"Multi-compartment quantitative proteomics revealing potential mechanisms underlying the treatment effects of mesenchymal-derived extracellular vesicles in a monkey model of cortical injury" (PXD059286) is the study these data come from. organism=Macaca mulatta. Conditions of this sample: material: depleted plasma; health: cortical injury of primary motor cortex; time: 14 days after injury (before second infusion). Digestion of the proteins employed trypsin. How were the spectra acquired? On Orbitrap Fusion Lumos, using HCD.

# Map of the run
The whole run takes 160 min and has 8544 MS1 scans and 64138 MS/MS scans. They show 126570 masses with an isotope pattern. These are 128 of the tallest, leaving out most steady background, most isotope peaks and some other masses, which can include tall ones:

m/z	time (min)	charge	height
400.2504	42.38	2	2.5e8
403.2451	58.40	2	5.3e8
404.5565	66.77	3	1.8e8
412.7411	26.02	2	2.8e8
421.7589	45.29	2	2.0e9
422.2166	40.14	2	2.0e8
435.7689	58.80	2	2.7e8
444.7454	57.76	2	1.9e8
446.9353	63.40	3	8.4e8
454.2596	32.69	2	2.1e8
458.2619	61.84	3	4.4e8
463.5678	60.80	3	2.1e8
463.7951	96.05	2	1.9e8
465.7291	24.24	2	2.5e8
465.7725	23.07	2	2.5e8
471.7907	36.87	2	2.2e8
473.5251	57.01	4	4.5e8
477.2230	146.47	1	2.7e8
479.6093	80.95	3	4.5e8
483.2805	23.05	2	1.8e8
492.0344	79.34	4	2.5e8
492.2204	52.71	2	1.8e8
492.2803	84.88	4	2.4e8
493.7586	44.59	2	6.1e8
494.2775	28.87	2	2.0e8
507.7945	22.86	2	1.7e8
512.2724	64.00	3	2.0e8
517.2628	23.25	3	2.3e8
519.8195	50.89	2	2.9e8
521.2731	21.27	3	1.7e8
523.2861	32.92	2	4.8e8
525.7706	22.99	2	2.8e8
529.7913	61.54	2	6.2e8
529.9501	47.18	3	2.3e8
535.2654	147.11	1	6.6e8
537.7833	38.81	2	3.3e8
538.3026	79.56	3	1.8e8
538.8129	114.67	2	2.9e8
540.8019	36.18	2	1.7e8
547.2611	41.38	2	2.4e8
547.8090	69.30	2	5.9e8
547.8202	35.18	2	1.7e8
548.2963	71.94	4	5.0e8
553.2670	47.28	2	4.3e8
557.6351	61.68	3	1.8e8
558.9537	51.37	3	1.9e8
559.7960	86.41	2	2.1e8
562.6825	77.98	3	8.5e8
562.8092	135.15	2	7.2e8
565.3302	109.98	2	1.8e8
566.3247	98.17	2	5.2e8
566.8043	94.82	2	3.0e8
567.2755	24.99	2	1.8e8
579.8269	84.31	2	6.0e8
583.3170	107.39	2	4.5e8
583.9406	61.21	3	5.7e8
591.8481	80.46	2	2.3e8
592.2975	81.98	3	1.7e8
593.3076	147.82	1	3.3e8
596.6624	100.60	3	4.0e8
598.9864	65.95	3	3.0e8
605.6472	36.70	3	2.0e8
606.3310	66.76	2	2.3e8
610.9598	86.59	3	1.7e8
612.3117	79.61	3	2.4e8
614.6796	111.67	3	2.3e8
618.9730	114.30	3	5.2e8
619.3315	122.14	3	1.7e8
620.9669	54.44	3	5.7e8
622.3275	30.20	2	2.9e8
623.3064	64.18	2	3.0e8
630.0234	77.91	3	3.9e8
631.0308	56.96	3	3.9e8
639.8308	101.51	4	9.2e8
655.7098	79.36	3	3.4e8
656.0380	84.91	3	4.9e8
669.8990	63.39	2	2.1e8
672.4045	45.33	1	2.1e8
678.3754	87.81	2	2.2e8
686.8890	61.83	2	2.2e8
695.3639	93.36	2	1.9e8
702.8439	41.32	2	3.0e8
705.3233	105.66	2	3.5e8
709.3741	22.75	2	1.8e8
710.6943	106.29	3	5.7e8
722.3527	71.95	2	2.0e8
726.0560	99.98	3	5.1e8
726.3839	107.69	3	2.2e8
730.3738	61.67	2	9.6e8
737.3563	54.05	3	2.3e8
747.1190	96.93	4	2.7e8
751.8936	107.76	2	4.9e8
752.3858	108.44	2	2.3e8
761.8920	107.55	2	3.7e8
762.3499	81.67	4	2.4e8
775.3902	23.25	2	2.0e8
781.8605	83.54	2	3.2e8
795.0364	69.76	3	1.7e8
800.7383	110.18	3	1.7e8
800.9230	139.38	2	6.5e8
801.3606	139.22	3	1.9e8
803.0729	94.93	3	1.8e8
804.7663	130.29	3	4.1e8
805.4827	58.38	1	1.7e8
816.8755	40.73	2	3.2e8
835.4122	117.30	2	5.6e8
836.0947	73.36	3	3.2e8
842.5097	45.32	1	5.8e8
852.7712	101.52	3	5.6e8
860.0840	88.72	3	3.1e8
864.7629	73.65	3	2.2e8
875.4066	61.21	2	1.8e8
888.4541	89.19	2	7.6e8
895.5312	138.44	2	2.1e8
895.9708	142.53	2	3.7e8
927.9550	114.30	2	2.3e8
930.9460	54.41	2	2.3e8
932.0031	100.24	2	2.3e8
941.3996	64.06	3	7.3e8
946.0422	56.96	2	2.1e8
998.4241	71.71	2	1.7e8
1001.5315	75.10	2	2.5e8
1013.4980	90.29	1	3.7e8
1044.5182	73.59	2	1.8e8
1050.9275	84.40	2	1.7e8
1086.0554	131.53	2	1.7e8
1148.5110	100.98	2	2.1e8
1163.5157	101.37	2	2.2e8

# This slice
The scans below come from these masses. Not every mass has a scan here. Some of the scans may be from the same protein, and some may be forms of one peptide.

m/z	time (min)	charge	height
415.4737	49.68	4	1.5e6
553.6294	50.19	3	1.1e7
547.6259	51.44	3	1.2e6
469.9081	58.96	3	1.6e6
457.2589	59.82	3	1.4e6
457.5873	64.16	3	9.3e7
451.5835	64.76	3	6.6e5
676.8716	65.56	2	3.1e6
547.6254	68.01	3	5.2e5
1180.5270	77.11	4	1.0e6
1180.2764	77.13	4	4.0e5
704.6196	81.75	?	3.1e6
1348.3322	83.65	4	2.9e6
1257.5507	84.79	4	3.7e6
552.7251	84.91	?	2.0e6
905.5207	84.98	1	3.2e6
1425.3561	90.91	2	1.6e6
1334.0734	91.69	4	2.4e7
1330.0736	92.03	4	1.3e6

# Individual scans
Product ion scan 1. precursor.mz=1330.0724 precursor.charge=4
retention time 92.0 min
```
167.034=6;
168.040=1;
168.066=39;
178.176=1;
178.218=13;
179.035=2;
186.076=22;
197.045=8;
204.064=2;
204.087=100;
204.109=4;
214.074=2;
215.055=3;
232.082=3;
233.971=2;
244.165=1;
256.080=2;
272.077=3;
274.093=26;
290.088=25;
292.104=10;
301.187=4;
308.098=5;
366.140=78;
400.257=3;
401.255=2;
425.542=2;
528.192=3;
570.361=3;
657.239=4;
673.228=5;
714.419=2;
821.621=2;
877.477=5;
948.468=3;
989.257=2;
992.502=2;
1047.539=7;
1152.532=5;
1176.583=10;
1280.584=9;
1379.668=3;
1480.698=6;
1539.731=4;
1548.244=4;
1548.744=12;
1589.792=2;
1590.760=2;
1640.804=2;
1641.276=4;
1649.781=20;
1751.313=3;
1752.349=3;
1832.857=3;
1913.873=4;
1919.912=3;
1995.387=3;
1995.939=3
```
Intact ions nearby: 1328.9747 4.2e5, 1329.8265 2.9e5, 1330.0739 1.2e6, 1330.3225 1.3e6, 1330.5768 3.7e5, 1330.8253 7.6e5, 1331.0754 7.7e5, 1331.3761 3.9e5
Shortlist:
- LSVDKNQYVEPEN(+2220.77)VTVQC(+57.02)DSGYGIVGPK at M+1 (confidence 0.90)
Protein: C4b-binding protein alpha chain (EGK_01711, G7MEQ0)
Marked peaks: 244.17 [y2 +PK], 301.19 [y3 +G], 400.26 [y4 +V], 570.36 [y6 +GI], 877.48 [y9 +SGY], 992.50 [y10 +D], 1152.53 [y11 +C(+57.02)], 1280.58 [y12 +Q], 1379.67 [y13 +V], 1480.70 [y14 +T], 1919.91 [y18], 948.47 [b8], 1047.54 [b9 +V], 1176.58 [b10 +E], 168.07 [HexNAc-2H2O oxonium], 186.08 [HexNAc-H2O oxonium], 204.09 [HexNAc oxonium], 274.09 [NeuAc-H2O oxonium], 290.09 [NeuGc-H2O oxonium], 292.10 [NeuAc oxonium], 308.10 [NeuGc oxonium], 366.14 [HexHexNAc oxonium], 528.19 [Hex2HexNAc oxonium], 657.24 [HexHexNAcNeuAc oxonium], 1548.24 [Y0^2], 1649.78 [Y1^2], 1751.31 [Y2^2], 1548.74 [Y0^2+i]

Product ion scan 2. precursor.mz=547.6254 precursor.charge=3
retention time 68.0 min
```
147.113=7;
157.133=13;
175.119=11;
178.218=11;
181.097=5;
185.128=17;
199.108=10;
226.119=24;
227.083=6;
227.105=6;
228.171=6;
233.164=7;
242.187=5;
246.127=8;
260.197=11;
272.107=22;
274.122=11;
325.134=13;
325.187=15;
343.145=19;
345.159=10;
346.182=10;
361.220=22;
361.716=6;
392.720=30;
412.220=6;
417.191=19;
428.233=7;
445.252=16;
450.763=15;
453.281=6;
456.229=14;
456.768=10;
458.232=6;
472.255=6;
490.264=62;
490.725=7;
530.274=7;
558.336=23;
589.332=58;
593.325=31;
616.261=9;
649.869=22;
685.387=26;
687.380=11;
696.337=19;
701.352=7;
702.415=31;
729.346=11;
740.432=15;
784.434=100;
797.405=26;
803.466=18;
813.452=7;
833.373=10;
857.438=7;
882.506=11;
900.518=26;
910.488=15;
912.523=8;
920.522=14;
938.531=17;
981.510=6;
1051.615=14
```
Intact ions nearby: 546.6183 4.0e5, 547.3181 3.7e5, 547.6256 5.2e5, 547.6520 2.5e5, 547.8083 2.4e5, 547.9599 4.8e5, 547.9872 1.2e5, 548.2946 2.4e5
Shortlist:
- C(+39.99)KALC(+57.02)LKPELVNGR (confidence 0.35)
- C(+39.99)KALC(+57.02)LKPEIVNGR (confidence 0.35)
- none of these (confidence 0.30)
I/L variants: identical fragment masses.
Protein: C4b-binding protein alpha chain (EGK_01711, G7MEQ0), if the peptide is right
Marked peaks for the leading candidate: 175.12 [y1 +R], 346.18 [y3 +NG], 445.25 [y4 +V], 558.34 [y5 +L], 687.38 [y6 +E], 784.43 [y7 +P], 392.72 [y7^2], 912.52 [y8 +K], 456.77 [y8^2], 593.33 [y10^2 +C(+57.02)L], 649.87 [y11^2 +L], 685.39 [y12^2 +A], 272.11 [b2 +C(+39.99)K], 343.15 [b3 +A], 456.23 [b4 +L], 616.26 [b5 +C(+57.02)], 729.35 [b6 +L], 857.44 [b7 +K], 740.43 [y13-H2O^2], 325.13 [b3-H2O], 428.23 [a4], 701.35 [a6], 157.13 [int AL-CO], 185.13 [int AL], 199.11 [int PE-CO], 227.11 [int PE], 242.19 [int LK], 246.13 [int LC(+57.02)-CO], 274.12 [int LC(+57.02)], 345.16 [int ALC(+57.02)]

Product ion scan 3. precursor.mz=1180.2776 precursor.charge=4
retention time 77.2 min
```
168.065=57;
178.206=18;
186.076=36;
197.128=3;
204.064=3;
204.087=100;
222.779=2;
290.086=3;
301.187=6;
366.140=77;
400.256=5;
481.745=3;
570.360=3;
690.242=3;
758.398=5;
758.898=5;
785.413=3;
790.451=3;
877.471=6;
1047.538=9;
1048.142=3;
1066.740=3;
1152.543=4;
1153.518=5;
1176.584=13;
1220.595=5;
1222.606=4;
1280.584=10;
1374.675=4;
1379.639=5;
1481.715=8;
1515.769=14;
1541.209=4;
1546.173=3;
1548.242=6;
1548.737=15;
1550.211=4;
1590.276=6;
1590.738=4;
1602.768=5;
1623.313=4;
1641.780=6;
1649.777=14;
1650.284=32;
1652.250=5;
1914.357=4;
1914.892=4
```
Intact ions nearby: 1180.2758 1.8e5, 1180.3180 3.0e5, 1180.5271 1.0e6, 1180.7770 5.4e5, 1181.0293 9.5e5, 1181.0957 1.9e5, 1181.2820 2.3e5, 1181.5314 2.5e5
Shortlist:
- LSVDKNQYVEPEN(+1622.58)VTVQC(+57.02)DSGYGIVGPK (confidence 0.90)
Protein: C4b-binding protein alpha chain (EGK_01711, G7MEQ0)
Marked peaks: 301.19 [y3 +GPK], 400.26 [y4 +V], 570.36 [y6 +GI], 790.45 [y8 +GY], 877.47 [y9 +S], 1152.54 [y11 +C(+57.02)D], 1280.58 [y12 +Q], 1379.64 [y13 +V], 785.41 [b7], 1047.54 [b9 +YV], 1176.58 [b10 +E], 1153.52 [b20^2], 168.07 [HexNAc-2H2O oxonium], 186.08 [HexNAc-H2O oxonium], 204.09 [HexNAc oxonium], 366.14 [HexHexNAc oxonium], 1548.24 [Y0^2], 1649.78 [Y1^2], 1548.74 [Y0^2+i], 1650.28 [Y1^2+i]

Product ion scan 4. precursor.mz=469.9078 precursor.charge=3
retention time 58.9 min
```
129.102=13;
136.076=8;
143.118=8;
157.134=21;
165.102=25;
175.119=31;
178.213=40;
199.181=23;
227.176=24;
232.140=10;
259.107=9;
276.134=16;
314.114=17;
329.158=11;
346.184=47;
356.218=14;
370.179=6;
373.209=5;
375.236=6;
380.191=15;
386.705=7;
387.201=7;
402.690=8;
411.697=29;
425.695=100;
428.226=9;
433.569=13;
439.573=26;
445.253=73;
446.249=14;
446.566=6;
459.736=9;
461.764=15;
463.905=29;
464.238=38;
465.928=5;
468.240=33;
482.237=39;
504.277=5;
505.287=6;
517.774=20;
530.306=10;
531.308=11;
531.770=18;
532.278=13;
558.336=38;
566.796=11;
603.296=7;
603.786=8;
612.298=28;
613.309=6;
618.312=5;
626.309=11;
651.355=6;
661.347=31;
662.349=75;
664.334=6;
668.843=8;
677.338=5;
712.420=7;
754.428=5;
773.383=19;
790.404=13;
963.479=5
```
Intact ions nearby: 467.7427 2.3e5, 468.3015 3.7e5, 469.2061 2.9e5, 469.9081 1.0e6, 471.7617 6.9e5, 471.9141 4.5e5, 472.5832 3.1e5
Shortlist:
- ALC(+57.02)LKPELVNGR with a calcium ion in place of two protons (+37.947 Da); the site is not settled (confidence 0.45)
- ALC(+57.02)LKPEIVNGR plus a calcium ion in place of two protons (+37.947 Da), site not determined (confidence 0.45)
I/L variants: identical fragment masses.
Protein: C4b-binding protein alpha chain (EGK_01711, G7MEQ0)
Marked peaks for the leading candidate: 175.12 [y1 +R], 232.14 [y2 +G], 346.18 [y3 +N], 445.25 [y4 +V], 558.34 [y5 +L], 411.70 [y7^2 +PE(+37.95)], 532.28 [y9^2 +LK], 612.30 [y10^2 +C(+57.02)], 668.84 [y11^2 +L], 425.70 [b7^2], 482.24 [b8^2 +L], 531.77 [b9^2 +V], 329.16 [y3-NH3], 428.23 [y4-NH3], 402.69 [y7-H2O^2], 603.30 [y10-H2O^2], 603.79 [y10-NH3^2], 157.13 [a2], 463.91 [p-H2O^3], 464.24 [p-H2O^3+i]

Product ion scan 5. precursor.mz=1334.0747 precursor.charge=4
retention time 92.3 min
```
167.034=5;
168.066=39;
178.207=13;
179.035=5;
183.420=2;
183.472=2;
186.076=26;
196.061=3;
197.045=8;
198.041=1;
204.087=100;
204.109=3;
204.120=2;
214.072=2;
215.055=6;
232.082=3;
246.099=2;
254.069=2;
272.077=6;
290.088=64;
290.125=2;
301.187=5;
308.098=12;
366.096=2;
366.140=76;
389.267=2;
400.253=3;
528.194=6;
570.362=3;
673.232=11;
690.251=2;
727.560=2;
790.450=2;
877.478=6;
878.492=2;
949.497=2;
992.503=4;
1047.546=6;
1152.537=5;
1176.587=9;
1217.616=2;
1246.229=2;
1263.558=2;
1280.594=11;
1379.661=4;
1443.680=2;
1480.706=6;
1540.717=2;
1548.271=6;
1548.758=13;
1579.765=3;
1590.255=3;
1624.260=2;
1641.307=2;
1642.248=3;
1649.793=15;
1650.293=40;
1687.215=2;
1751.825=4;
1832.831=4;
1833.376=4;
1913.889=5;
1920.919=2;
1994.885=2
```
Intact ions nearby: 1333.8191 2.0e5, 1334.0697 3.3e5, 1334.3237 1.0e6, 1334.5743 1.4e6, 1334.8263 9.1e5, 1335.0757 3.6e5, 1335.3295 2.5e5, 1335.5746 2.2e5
Shortlist: unknown

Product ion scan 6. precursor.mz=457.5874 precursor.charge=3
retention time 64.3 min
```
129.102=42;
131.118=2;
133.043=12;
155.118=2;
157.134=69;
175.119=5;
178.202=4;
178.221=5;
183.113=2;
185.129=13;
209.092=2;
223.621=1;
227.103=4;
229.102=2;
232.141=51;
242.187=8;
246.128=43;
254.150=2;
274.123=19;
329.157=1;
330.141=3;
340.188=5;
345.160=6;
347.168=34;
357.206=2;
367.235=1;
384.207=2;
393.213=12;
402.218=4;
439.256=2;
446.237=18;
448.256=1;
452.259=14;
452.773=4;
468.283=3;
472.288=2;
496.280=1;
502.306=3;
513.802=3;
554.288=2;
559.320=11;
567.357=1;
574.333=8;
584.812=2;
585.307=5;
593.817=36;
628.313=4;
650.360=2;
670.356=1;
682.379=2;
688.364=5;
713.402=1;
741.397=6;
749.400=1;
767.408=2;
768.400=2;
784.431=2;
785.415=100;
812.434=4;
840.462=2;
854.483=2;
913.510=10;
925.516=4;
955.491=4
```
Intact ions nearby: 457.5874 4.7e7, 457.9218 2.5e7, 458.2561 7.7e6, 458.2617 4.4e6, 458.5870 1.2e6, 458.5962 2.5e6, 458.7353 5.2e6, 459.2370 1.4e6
Shortlist:
- ALC(+57.02)LKPELVN(+0.98)GR (confidence 0.50)
- ALC(+57.02)LKPEIVN(+0.98)GR (confidence 0.50)
I/L variants: identical fragment masses.
Protein: C4b-binding protein alpha chain (EGK_01711, G7MEQ0)
Marked peaks for the leading candidate: 175.12 [y1 +R], 232.14 [y2 +G], 347.17 [y3 +N(+0.98)], 446.24 [y4 +V], 223.62 [y4^2], 559.32 [y5 +L], 688.36 [y6 +E], 785.42 [y7 +P], 393.21 [y7^2], 913.51 [y8 +K], 513.80 [y9^2 +L], 593.82 [y10^2 +C(+57.02)], 650.36 [y11^2 +L], 185.13 [b2 +AL], 345.16 [b3 +C(+57.02)], 812.43 [b7], 925.52 [b8 +L], 329.16 [y3-H2O], 330.14 [y3-NH3], 670.36 [y6-H2O], 767.41 [y7-H2O], 384.21 [y7-H2O^2], 448.26 [y8-H2O^2], 584.81 [y10-H2O^2], 585.31 [y10-NH3^2], 157.13 [a2], 209.09 [int PE-H2O], 227.10 [int PE], 242.19 [int LK], 246.13 [int LC(+57.02)-CO], 274.12 [int LC(+57.02)], 340.19 [int PEL], 402.22 [int C(+57.02)LK], 439.26 [int PELV], 468.28 [int LKPE], 133.04 [C(cam) immonium]

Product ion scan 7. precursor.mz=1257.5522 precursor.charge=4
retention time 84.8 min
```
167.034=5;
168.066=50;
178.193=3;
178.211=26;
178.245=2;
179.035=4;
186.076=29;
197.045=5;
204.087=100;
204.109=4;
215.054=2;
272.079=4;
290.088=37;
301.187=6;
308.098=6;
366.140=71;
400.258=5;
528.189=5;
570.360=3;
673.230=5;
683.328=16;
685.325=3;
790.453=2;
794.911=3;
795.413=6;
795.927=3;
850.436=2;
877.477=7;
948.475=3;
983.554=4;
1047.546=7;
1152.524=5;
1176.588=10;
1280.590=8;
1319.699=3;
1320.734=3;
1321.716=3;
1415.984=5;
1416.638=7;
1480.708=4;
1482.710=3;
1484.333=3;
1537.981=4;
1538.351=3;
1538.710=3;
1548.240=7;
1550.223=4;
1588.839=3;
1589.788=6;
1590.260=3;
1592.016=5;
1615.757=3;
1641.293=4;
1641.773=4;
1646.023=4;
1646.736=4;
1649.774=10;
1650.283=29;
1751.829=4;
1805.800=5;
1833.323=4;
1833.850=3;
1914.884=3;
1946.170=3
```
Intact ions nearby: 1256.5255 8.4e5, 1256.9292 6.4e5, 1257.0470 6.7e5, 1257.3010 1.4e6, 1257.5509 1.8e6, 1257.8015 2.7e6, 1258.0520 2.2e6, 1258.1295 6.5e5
Shortlist:
- LSVDKNQYVEPEN(+1929.67)VTVQC(+57.02)DSGYGIVGPK at M+2 (confidence 0.90)
Protein: C4b-binding protein alpha chain (EGK_01711, G7MEQ0)
Marked peaks: 301.19 [y3 +GPK], 400.26 [y4 +V], 570.36 [y6 +GI], 790.45 [y8 +GY], 877.48 [y9 +S], 1152.52 [y11 +C(+57.02)D], 1280.59 [y12 +Q], 1480.71 [y14 +TV], 948.48 [b8], 1047.55 [b9 +V], 1176.59 [b10 +E], 1482.71 [y27-H2O^2], 168.07 [HexNAc-2H2O oxonium], 186.08 [HexNAc-H2O oxonium], 204.09 [HexNAc oxonium], 290.09 [NeuGc-H2O oxonium], 308.10 [NeuGc oxonium], 366.14 [HexHexNAc oxonium], 528.19 [Hex2HexNAc oxonium], 1548.24 [Y0^2], 1649.77 [Y1^2], 1650.28 [Y1^2+i]

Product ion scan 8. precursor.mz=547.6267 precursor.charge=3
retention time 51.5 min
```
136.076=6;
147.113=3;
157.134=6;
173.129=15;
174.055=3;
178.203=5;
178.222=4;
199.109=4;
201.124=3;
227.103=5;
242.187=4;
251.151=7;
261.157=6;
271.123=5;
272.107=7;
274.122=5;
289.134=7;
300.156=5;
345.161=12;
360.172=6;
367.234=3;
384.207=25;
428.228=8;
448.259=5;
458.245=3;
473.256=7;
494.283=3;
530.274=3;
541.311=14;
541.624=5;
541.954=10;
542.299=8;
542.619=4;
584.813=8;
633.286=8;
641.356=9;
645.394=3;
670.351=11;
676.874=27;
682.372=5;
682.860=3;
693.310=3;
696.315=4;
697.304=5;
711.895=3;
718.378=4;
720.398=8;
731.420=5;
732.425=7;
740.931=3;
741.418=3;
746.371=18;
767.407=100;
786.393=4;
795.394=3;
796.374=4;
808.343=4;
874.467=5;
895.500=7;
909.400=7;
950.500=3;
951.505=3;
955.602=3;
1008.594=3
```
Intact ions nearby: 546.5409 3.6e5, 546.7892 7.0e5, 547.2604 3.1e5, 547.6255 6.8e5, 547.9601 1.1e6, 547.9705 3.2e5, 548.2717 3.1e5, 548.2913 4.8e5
Shortlist:
- C(+57.02)KALC(+57.02)LKPELVN(-17.03)GR (confidence 0.35)
- C(+57.02)KALC(+57.02)LKPEIVN(-17.03)GR (confidence 0.35)
- none of these (confidence 0.30)
I/L variants: identical fragment masses.
Protein: C4b-binding protein alpha chain (EGK_01711, G7MEQ0), if the peptide is right
Marked peaks for the leading candidate: 428.23 [y4], 541.31 [y5 +L], 670.35 [y6 +E], 767.41 [y7 +P], 384.21 [y7^2], 895.50 [y8 +K], 448.26 [y8^2], 1008.59 [y9 +L], 584.81 [y10^2 +C(+57.02)], 641.36 [y11^2 +L], 676.87 [y12^2 +A], 494.28 [y13^3 +K], 289.13 [b2 +C(+57.02)K], 360.17 [b3 +A], 473.26 [b4 +L], 633.29 [b5 +C(+57.02)], 746.37 [b6 +L], 874.47 [b7 +K], 271.12 [b2-H2O], 272.11 [b2-NH3], 718.38 [a6], 541.62 [p-H2O^3], 541.95 [p-NH3^3], 199.11 [int PE-CO], 227.10 [int PE], 242.19 [int LK], 274.12 [int LC(+57.02)], 345.16 [int ALC(+57.02)], 458.25 [int ALC(+57.02)L]

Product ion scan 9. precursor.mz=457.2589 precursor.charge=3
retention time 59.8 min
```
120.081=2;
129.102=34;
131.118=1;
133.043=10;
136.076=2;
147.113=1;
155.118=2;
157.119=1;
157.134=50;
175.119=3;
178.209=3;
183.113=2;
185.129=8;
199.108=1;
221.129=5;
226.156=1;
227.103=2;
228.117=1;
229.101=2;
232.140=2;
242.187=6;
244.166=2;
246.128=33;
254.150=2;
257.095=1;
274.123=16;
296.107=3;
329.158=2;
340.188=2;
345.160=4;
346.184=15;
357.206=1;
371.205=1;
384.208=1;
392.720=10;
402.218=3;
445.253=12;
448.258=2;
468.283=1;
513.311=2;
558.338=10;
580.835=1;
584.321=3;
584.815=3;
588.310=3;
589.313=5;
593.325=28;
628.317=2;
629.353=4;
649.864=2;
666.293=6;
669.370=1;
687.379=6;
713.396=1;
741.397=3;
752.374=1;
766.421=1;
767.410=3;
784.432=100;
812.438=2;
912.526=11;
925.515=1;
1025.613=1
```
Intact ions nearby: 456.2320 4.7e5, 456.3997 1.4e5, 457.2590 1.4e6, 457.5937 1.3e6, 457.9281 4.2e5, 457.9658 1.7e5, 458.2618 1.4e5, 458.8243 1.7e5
Shortlist:
- ALC(+57.02)LKPELVNGR (confidence 0.50)
- ALC(+57.02)LKPEIVNGR (confidence 0.50)
I/L variants: identical fragment masses.
Protein: C4b-binding protein alpha chain (EGK_01711, G7MEQ0)
Marked peaks for the leading candidate: 175.12 [y1 +R], 232.14 [y2 +G], 346.18 [y3 +N], 445.25 [y4 +V], 558.34 [y5 +L], 687.38 [y6 +E], 784.43 [y7 +P], 392.72 [y7^2], 912.53 [y8 +K], 1025.61 [y9 +L], 513.31 [y9^2], 593.33 [y10^2 +C(+57.02)], 649.86 [y11^2 +L], 185.13 [b2 +AL], 345.16 [b3 +C(+57.02)], 812.44 [b7], 925.52 [b8 +L], 329.16 [y3-NH3], 669.37 [y6-H2O], 766.42 [y7-H2O], 767.41 [y7-NH3], 384.21 [y7-NH3^2], 448.26 [y8-NH3^2], 584.32 [y10-H2O^2], 584.82 [y10-NH3^2], 157.13 [a2], 199.11 [int PE-CO], 226.16 [int KP], 227.10 [int PE], 242.19 [int LK], 246.13 [int LC(+57.02)-CO], 274.12 [int LC(+57.02)], 340.19 [int PEL], 402.22 [int C(+57.02)LK], 468.28 [int LKPE], 133.04 [C(cam) immonium]

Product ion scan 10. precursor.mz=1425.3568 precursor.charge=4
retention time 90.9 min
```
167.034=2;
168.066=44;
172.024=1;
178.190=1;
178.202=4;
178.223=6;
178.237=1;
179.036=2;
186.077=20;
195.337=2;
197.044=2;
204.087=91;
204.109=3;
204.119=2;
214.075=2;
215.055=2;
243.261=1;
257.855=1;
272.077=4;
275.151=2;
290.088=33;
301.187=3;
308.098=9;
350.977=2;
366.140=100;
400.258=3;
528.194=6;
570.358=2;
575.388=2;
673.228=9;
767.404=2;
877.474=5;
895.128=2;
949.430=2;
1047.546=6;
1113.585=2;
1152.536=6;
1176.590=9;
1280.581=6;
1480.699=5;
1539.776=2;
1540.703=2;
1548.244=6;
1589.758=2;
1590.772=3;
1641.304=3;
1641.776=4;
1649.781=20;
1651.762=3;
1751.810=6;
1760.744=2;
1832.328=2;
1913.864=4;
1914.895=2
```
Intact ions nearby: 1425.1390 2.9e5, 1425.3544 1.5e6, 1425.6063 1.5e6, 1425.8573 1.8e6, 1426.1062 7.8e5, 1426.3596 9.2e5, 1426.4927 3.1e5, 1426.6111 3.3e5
Shortlist:
- LSVDKNQYVEPEN(+2601.89)VTVQC(+57.02)DSGYGIVGPK at M+1 (confidence 0.90)
Protein: C4b-binding protein alpha chain (EGK_01711, G7MEQ0)
Marked peaks: 301.19 [y3 +GPK], 400.26 [y4 +V], 570.36 [y6 +GI], 877.47 [y9 +SGY], 1152.54 [y11 +C(+57.02)D], 1280.58 [y12 +Q], 1480.70 [y14 +TV], 1047.55 [b9], 1176.59 [b10 +E], 767.40 [b7-H2O], 168.07 [HexNAc-2H2O oxonium], 186.08 [HexNAc-H2O oxonium], 204.09 [HexNAc oxonium], 290.09 [NeuGc-H2O oxonium], 308.10 [NeuGc oxonium], 366.14 [HexHexNAc oxonium], 528.19 [Hex2HexNAc oxonium], 1548.24 [Y0^2], 1649.78 [Y1^2], 1832.33 [Y3^2]

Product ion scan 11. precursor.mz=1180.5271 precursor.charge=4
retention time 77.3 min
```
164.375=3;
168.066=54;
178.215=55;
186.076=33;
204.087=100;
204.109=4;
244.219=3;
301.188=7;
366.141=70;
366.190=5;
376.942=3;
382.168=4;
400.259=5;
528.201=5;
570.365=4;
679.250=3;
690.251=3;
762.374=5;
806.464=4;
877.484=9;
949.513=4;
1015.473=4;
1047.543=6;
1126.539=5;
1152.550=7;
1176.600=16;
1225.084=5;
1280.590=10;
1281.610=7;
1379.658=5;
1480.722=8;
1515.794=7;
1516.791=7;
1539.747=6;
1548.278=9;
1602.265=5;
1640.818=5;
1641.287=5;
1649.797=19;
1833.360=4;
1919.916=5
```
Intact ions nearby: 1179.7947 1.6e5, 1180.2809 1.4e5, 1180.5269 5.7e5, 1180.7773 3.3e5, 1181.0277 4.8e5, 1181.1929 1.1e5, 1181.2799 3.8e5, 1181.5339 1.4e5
Shortlist:
- LSVDKNQYVEPEN(+1622.58)VTVQC(+57.02)DSGYGIVGPK at M+1 (confidence 0.90)
Protein: C4b-binding protein alpha chain (EGK_01711, G7MEQ0)
Marked peaks: 301.19 [y3 +GPK], 400.26 [y4 +V], 570.37 [y6 +GI], 877.48 [y9 +SGY], 1152.55 [y11 +C(+57.02)D], 1280.59 [y12 +Q], 1379.66 [y13 +V], 1480.72 [y14 +T], 1919.92 [y18], 1047.54 [b9], 1176.60 [b10 +E], 168.07 [HexNAc-2H2O oxonium], 186.08 [HexNAc-H2O oxonium], 204.09 [HexNAc oxonium], 366.14 [HexHexNAc oxonium], 528.20 [Hex2HexNAc oxonium], 1548.28 [Y0^2], 1649.80 [Y1^2]

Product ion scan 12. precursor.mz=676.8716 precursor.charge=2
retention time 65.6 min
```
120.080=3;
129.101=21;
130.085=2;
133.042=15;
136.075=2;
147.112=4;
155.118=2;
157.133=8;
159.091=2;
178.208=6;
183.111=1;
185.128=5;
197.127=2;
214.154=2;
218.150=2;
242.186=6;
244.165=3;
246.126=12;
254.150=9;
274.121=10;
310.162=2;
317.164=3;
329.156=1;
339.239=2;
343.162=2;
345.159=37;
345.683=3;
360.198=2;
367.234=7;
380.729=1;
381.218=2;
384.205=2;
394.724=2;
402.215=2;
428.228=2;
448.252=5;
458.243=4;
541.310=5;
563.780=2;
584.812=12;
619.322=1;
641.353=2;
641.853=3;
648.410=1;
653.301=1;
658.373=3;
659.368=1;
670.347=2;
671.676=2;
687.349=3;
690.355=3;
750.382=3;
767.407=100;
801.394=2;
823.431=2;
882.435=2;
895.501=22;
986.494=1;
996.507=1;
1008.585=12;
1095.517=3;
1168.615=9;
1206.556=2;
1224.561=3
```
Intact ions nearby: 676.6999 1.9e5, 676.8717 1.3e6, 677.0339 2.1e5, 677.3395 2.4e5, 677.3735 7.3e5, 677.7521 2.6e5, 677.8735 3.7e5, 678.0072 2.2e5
Shortlist:
- ALC(+57.02)LKPELVN(-17.03)GR (confidence 0.35)
- ALC(+57.02)LKPEIVN(-17.03)GR (confidence 0.35)
- none of these (confidence 0.30)
I/L variants: identical fragment masses.
Protein: C4b-binding protein alpha chain (EGK_01711, G7MEQ0), if the peptide is right
Marked peaks for the leading candidate: 329.16 [y3 +N(-17.03)GR], 428.23 [y4 +V], 541.31 [y5 +L], 670.35 [y6 +E], 767.41 [y7 +P], 384.21 [y7^2], 895.50 [y8 +K], 448.25 [y8^2], 1008.59 [y9 +L], 1168.62 [y10 +C(+57.02)], 584.81 [y10^2], 641.35 [y11^2 +L], 185.13 [b2 +AL], 345.16 [b3 +C(+57.02)], 458.24 [b4 +L], 750.38 [y7-NH3], 157.13 [a2], 317.16 [a3], 242.19 [int LK], 246.13 [int LC(+57.02)-CO], 274.12 [int LC(+57.02)], 339.24 [int LKP], 402.22 [int C(+57.02)LK], 133.04 [C(cam) immonium], 641.85 [y11^2+i]

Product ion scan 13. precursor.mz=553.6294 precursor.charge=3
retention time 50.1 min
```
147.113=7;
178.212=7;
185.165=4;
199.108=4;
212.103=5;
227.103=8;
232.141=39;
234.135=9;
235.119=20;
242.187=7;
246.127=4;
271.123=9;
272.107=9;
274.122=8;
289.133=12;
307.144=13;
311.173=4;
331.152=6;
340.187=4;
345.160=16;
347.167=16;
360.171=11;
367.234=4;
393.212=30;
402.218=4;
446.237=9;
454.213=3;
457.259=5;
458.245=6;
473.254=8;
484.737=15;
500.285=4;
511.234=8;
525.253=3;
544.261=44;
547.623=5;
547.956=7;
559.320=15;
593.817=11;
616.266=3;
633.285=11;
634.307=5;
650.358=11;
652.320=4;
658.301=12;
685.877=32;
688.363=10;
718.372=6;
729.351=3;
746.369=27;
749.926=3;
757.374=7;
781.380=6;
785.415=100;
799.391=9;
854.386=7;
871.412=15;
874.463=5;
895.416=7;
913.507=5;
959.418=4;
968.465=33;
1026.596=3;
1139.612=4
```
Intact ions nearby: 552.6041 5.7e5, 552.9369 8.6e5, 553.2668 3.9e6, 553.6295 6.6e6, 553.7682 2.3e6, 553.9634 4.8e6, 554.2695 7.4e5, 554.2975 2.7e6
Shortlist:
- C(+57.02)KALC(+57.02)LKPELVN(+0.98)GR (confidence 0.50)
- C(+57.02)KALC(+57.02)LKPEIVN(+0.98)GR (confidence 0.50)
I/L variants: identical fragment masses.
Protein: C4b-binding protein alpha chain (EGK_01711, G7MEQ0)
Marked peaks for the leading candidate: 232.14 [y2 +GR], 347.17 [y3 +N(+0.98)], 446.24 [y4 +V], 559.32 [y5 +L], 688.36 [y6 +E], 785.42 [y7 +P], 393.21 [y7^2], 913.51 [y8 +K], 457.26 [y8^2], 1026.60 [y9 +L], 593.82 [y10^2 +C(+57.02)], 650.36 [y11^2 +L], 685.88 [y12^2 +A], 749.93 [y13^2 +K], 500.29 [y13^3], 289.13 [b2 +C(+57.02)K], 360.17 [b3 +A], 473.25 [b4 +L], 633.29 [b5 +C(+57.02)], 746.37 [b6 +L], 874.46 [b7 +K], 271.12 [b2-H2O], 272.11 [b2-NH3], 718.37 [a6], 547.62 [p-H2O^3], 547.96 [p-NH3^3], 199.11 [int PE-CO], 227.10 [int PE], 242.19 [int LK], 246.13 [int LC(+57.02)-CO], 274.12 [int LC(+57.02)], 340.19 [int PEL], 345.16 [int ALC(+57.02)], 402.22 [int C(+57.02)LK], 458.25 [int ALC(+57.02)L]

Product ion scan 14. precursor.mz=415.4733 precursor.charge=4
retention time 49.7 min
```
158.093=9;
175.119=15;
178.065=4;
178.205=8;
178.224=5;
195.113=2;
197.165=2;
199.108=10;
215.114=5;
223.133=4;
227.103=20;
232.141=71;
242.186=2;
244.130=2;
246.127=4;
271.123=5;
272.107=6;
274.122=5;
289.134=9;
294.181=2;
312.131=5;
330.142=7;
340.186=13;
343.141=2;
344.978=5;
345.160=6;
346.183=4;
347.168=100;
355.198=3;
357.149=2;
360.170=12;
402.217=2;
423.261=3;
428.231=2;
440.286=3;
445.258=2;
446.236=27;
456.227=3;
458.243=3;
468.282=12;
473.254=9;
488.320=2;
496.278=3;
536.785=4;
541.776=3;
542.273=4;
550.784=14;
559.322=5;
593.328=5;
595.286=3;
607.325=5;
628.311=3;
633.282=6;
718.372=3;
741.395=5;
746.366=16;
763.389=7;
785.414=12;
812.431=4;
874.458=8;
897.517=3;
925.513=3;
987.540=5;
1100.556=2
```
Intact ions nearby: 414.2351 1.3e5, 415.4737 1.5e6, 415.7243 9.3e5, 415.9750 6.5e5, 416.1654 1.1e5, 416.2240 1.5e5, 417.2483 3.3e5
Shortlist:
- C(+57.02)KALC(+57.02)LKPELVN(+0.98)GR (confidence 0.50)
- C(+57.02)KALC(+57.02)LKPEIVN(+0.98)GR (confidence 0.50)
I/L variants: identical fragment masses.
Protein: C4b-binding protein alpha chain (EGK_01711, G7MEQ0)
Marked peaks for the leading candidate: 175.12 [y1 +R], 232.14 [y2 +G], 347.17 [y3 +N(+0.98)], 446.24 [y4 +V], 559.32 [y5 +L], 785.41 [y7 +PE], 289.13 [b2 +C(+57.02)K], 360.17 [b3 +A], 473.25 [b4 +L], 633.28 [b5 +C(+57.02)], 746.37 [b6 +L], 874.46 [b7 +K], 1100.56 [b9 +PE], 550.78 [b9^2], 607.33 [b10^2 +L], 158.09 [y1-NH3], 215.11 [y2-NH3], 330.14 [y3-NH3], 271.12 [b2-H2O], 272.11 [b2-NH3], 343.14 [b3-NH3], 456.23 [b4-NH3], 541.78 [b9-H2O^2], 542.27 [b9-NH3^2], 445.26 [a4], 718.37 [a6], 199.11 [int PE-CO], 227.10 [int PE], 242.19 [int LK], 246.13 [int LC(+57.02)-CO], 274.12 [int LC(+57.02)], 340.19 [int PEL], 345.16 [int ALC(+57.02)], 355.20 [int KPE], 402.22 [int C(+57.02)LK], 458.24 [int ALC(+57.02)L], 468.28 [int LKPE]

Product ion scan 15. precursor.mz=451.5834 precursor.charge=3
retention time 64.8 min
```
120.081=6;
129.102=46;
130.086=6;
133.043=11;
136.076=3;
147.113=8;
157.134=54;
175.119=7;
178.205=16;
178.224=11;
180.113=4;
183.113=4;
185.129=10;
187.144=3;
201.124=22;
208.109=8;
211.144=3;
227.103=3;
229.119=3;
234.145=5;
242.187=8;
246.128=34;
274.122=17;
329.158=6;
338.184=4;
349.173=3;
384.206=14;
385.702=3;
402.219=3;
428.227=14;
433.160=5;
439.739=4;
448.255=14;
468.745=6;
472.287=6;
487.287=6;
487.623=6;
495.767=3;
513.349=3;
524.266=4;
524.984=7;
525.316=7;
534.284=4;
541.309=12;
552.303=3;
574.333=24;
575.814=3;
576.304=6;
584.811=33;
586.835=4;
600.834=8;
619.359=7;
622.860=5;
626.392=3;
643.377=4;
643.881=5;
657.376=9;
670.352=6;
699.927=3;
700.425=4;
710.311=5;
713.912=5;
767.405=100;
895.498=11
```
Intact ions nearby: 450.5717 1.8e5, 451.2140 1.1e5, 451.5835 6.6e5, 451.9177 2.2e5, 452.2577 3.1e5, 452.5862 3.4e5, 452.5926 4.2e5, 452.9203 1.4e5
Shortlist:
- ALC(+57.02)LKPELVN(-17.03)GR (confidence 0.35)
- ALC(+57.02)LKPEIVN(-17.03)GR (confidence 0.35)
- none of these (confidence 0.30)
I/L variants: identical fragment masses.
Protein: C4b-binding protein alpha chain (EGK_01711, G7MEQ0), if the peptide is right
Marked peaks for the leading candidate: 175.12 [y1 +R], 329.16 [y3 +N(-17.03)G], 428.23 [y4 +V], 541.31 [y5 +L], 670.35 [y6 +E], 767.41 [y7 +P], 384.21 [y7^2], 895.50 [y8 +K], 448.26 [y8^2], 584.81 [y10^2 +C(+57.02)L], 185.13 [b2 +AL], 439.74 [y8-NH3^2], 576.30 [y10-NH3^2], 552.30 [b10-H2O^2], 157.13 [a2], 227.10 [int PE], 242.19 [int LK], 246.13 [int LC(+57.02)-CO], 274.12 [int LC(+57.02)], 402.22 [int C(+57.02)LK], 133.04 [C(cam) immonium]

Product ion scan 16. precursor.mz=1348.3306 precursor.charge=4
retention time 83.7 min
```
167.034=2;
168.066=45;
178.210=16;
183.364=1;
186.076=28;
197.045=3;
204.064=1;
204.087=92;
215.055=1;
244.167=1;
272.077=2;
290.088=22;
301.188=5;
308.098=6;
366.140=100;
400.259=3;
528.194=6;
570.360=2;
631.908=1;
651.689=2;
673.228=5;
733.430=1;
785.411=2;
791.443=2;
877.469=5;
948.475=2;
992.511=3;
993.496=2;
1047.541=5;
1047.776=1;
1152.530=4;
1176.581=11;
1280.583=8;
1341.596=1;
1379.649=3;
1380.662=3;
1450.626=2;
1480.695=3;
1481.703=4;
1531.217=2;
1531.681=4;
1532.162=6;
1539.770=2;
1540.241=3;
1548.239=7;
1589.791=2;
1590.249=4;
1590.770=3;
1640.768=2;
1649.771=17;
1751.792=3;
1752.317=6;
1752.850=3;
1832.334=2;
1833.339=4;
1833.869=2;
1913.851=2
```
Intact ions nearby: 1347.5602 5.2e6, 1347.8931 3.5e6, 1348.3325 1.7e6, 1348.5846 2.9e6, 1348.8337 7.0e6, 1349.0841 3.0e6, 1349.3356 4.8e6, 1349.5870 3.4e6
Shortlist:
- LSVDKNQYVEPEN(+2294.80)VTVQC(+57.02)DSGYGIVGPK (confidence 0.90)
Protein: C4b-binding protein alpha chain (EGK_01711, G7MEQ0)
Marked peaks: 244.17 [y2 +PK], 301.19 [y3 +G], 400.26 [y4 +V], 570.36 [y6 +GI], 733.43 [y7 +Y], 877.47 [y9 +SG], 992.51 [y10 +D], 1152.53 [y11 +C(+57.02)], 1280.58 [y12 +Q], 1379.65 [y13 +V], 1480.70 [y14 +T], 785.41 [b7], 948.48 [b8 +Y], 1047.54 [b9 +V], 1176.58 [b10 +E], 168.07 [HexNAc-2H2O oxonium], 186.08 [HexNAc-H2O oxonium], 204.09 [HexNAc oxonium], 290.09 [NeuGc-H2O oxonium], 308.10 [NeuGc oxonium], 366.14 [HexHexNAc oxonium], 528.19 [Hex2HexNAc oxonium], 1548.24 [Y0^2], 1649.77 [Y1^2], 1832.33 [Y3^2], 1380.66 [y13+i], 1481.70 [y14+i]

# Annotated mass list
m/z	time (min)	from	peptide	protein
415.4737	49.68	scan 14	C(+57.02)KALC(+57.02)LKPELVN(+0.98)GR (I or L uncertain)	C4b-binding protein alpha chain (G7MEQ0)
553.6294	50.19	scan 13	C(+57.02)KALC(+57.02)LKPELVN(+0.98)GR (I or L uncertain)	C4b-binding protein alpha chain (G7MEQ0)
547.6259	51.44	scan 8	C(+57.02)KALC(+57.02)LKPELVN(-17.03)GR (only a guess)	C4b-binding protein alpha chain (G7MEQ0), if the peptide is right
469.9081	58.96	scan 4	ALC(+57.02)LKPELVNGR + a calcium ion in place of two protons (+37.947 Da) (site open) (I or L uncertain)	C4b-binding protein alpha chain (G7MEQ0)
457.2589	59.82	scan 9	ALC(+57.02)LKPELVNGR (I or L uncertain)	C4b-binding protein alpha chain (G7MEQ0)
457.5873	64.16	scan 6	ALC(+57.02)LKPELVN(+0.98)GR (I or L uncertain)	C4b-binding protein alpha chain (G7MEQ0)
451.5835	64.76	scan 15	ALC(+57.02)LKPELVN(-17.03)GR (only a guess)	C4b-binding protein alpha chain (G7MEQ0), if the peptide is right
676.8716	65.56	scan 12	ALC(+57.02)LKPELVN(-17.03)GR (only a guess)	C4b-binding protein alpha chain (G7MEQ0), if the peptide is right
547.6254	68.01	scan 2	C(+39.99)KALC(+57.02)LKPELVNGR (only a guess)	C4b-binding protein alpha chain (G7MEQ0), if the peptide is right
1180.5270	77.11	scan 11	LSVDKNQYVEPEN(+1622.58)VTVQC(+57.02)DSGYGIVGPK at M+1	C4b-binding protein alpha chain (G7MEQ0)
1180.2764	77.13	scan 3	LSVDKNQYVEPEN(+1622.58)VTVQC(+57.02)DSGYGIVGPK	C4b-binding protein alpha chain (G7MEQ0)
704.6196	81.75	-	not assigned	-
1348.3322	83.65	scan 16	LSVDKNQYVEPEN(+2294.80)VTVQC(+57.02)DSGYGIVGPK	C4b-binding protein alpha chain (G7MEQ0)
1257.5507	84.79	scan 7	LSVDKNQYVEPEN(+1929.67)VTVQC(+57.02)DSGYGIVGPK at M+2	C4b-binding protein alpha chain (G7MEQ0)
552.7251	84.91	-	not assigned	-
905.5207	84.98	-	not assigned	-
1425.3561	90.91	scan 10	LSVDKNQYVEPEN(+2601.89)VTVQC(+57.02)DSGYGIVGPK at M+1	C4b-binding protein alpha chain (G7MEQ0)
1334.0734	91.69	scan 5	not assigned	-
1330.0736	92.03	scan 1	LSVDKNQYVEPEN(+2220.77)VTVQC(+57.02)DSGYGIVGPK at M+1	C4b-binding protein alpha chain (G7MEQ0)

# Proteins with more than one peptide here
- Scans 1, 3, 4, 6, 7, 9, 10, 11, 13, 14 and 16: 3 peptides of C4b-binding protein alpha chain (EGK_01711, G7MEQ0). These scans cover residues 553-594 of its 670 residues. Scans 2, 8, 12 and 15 may belong here too.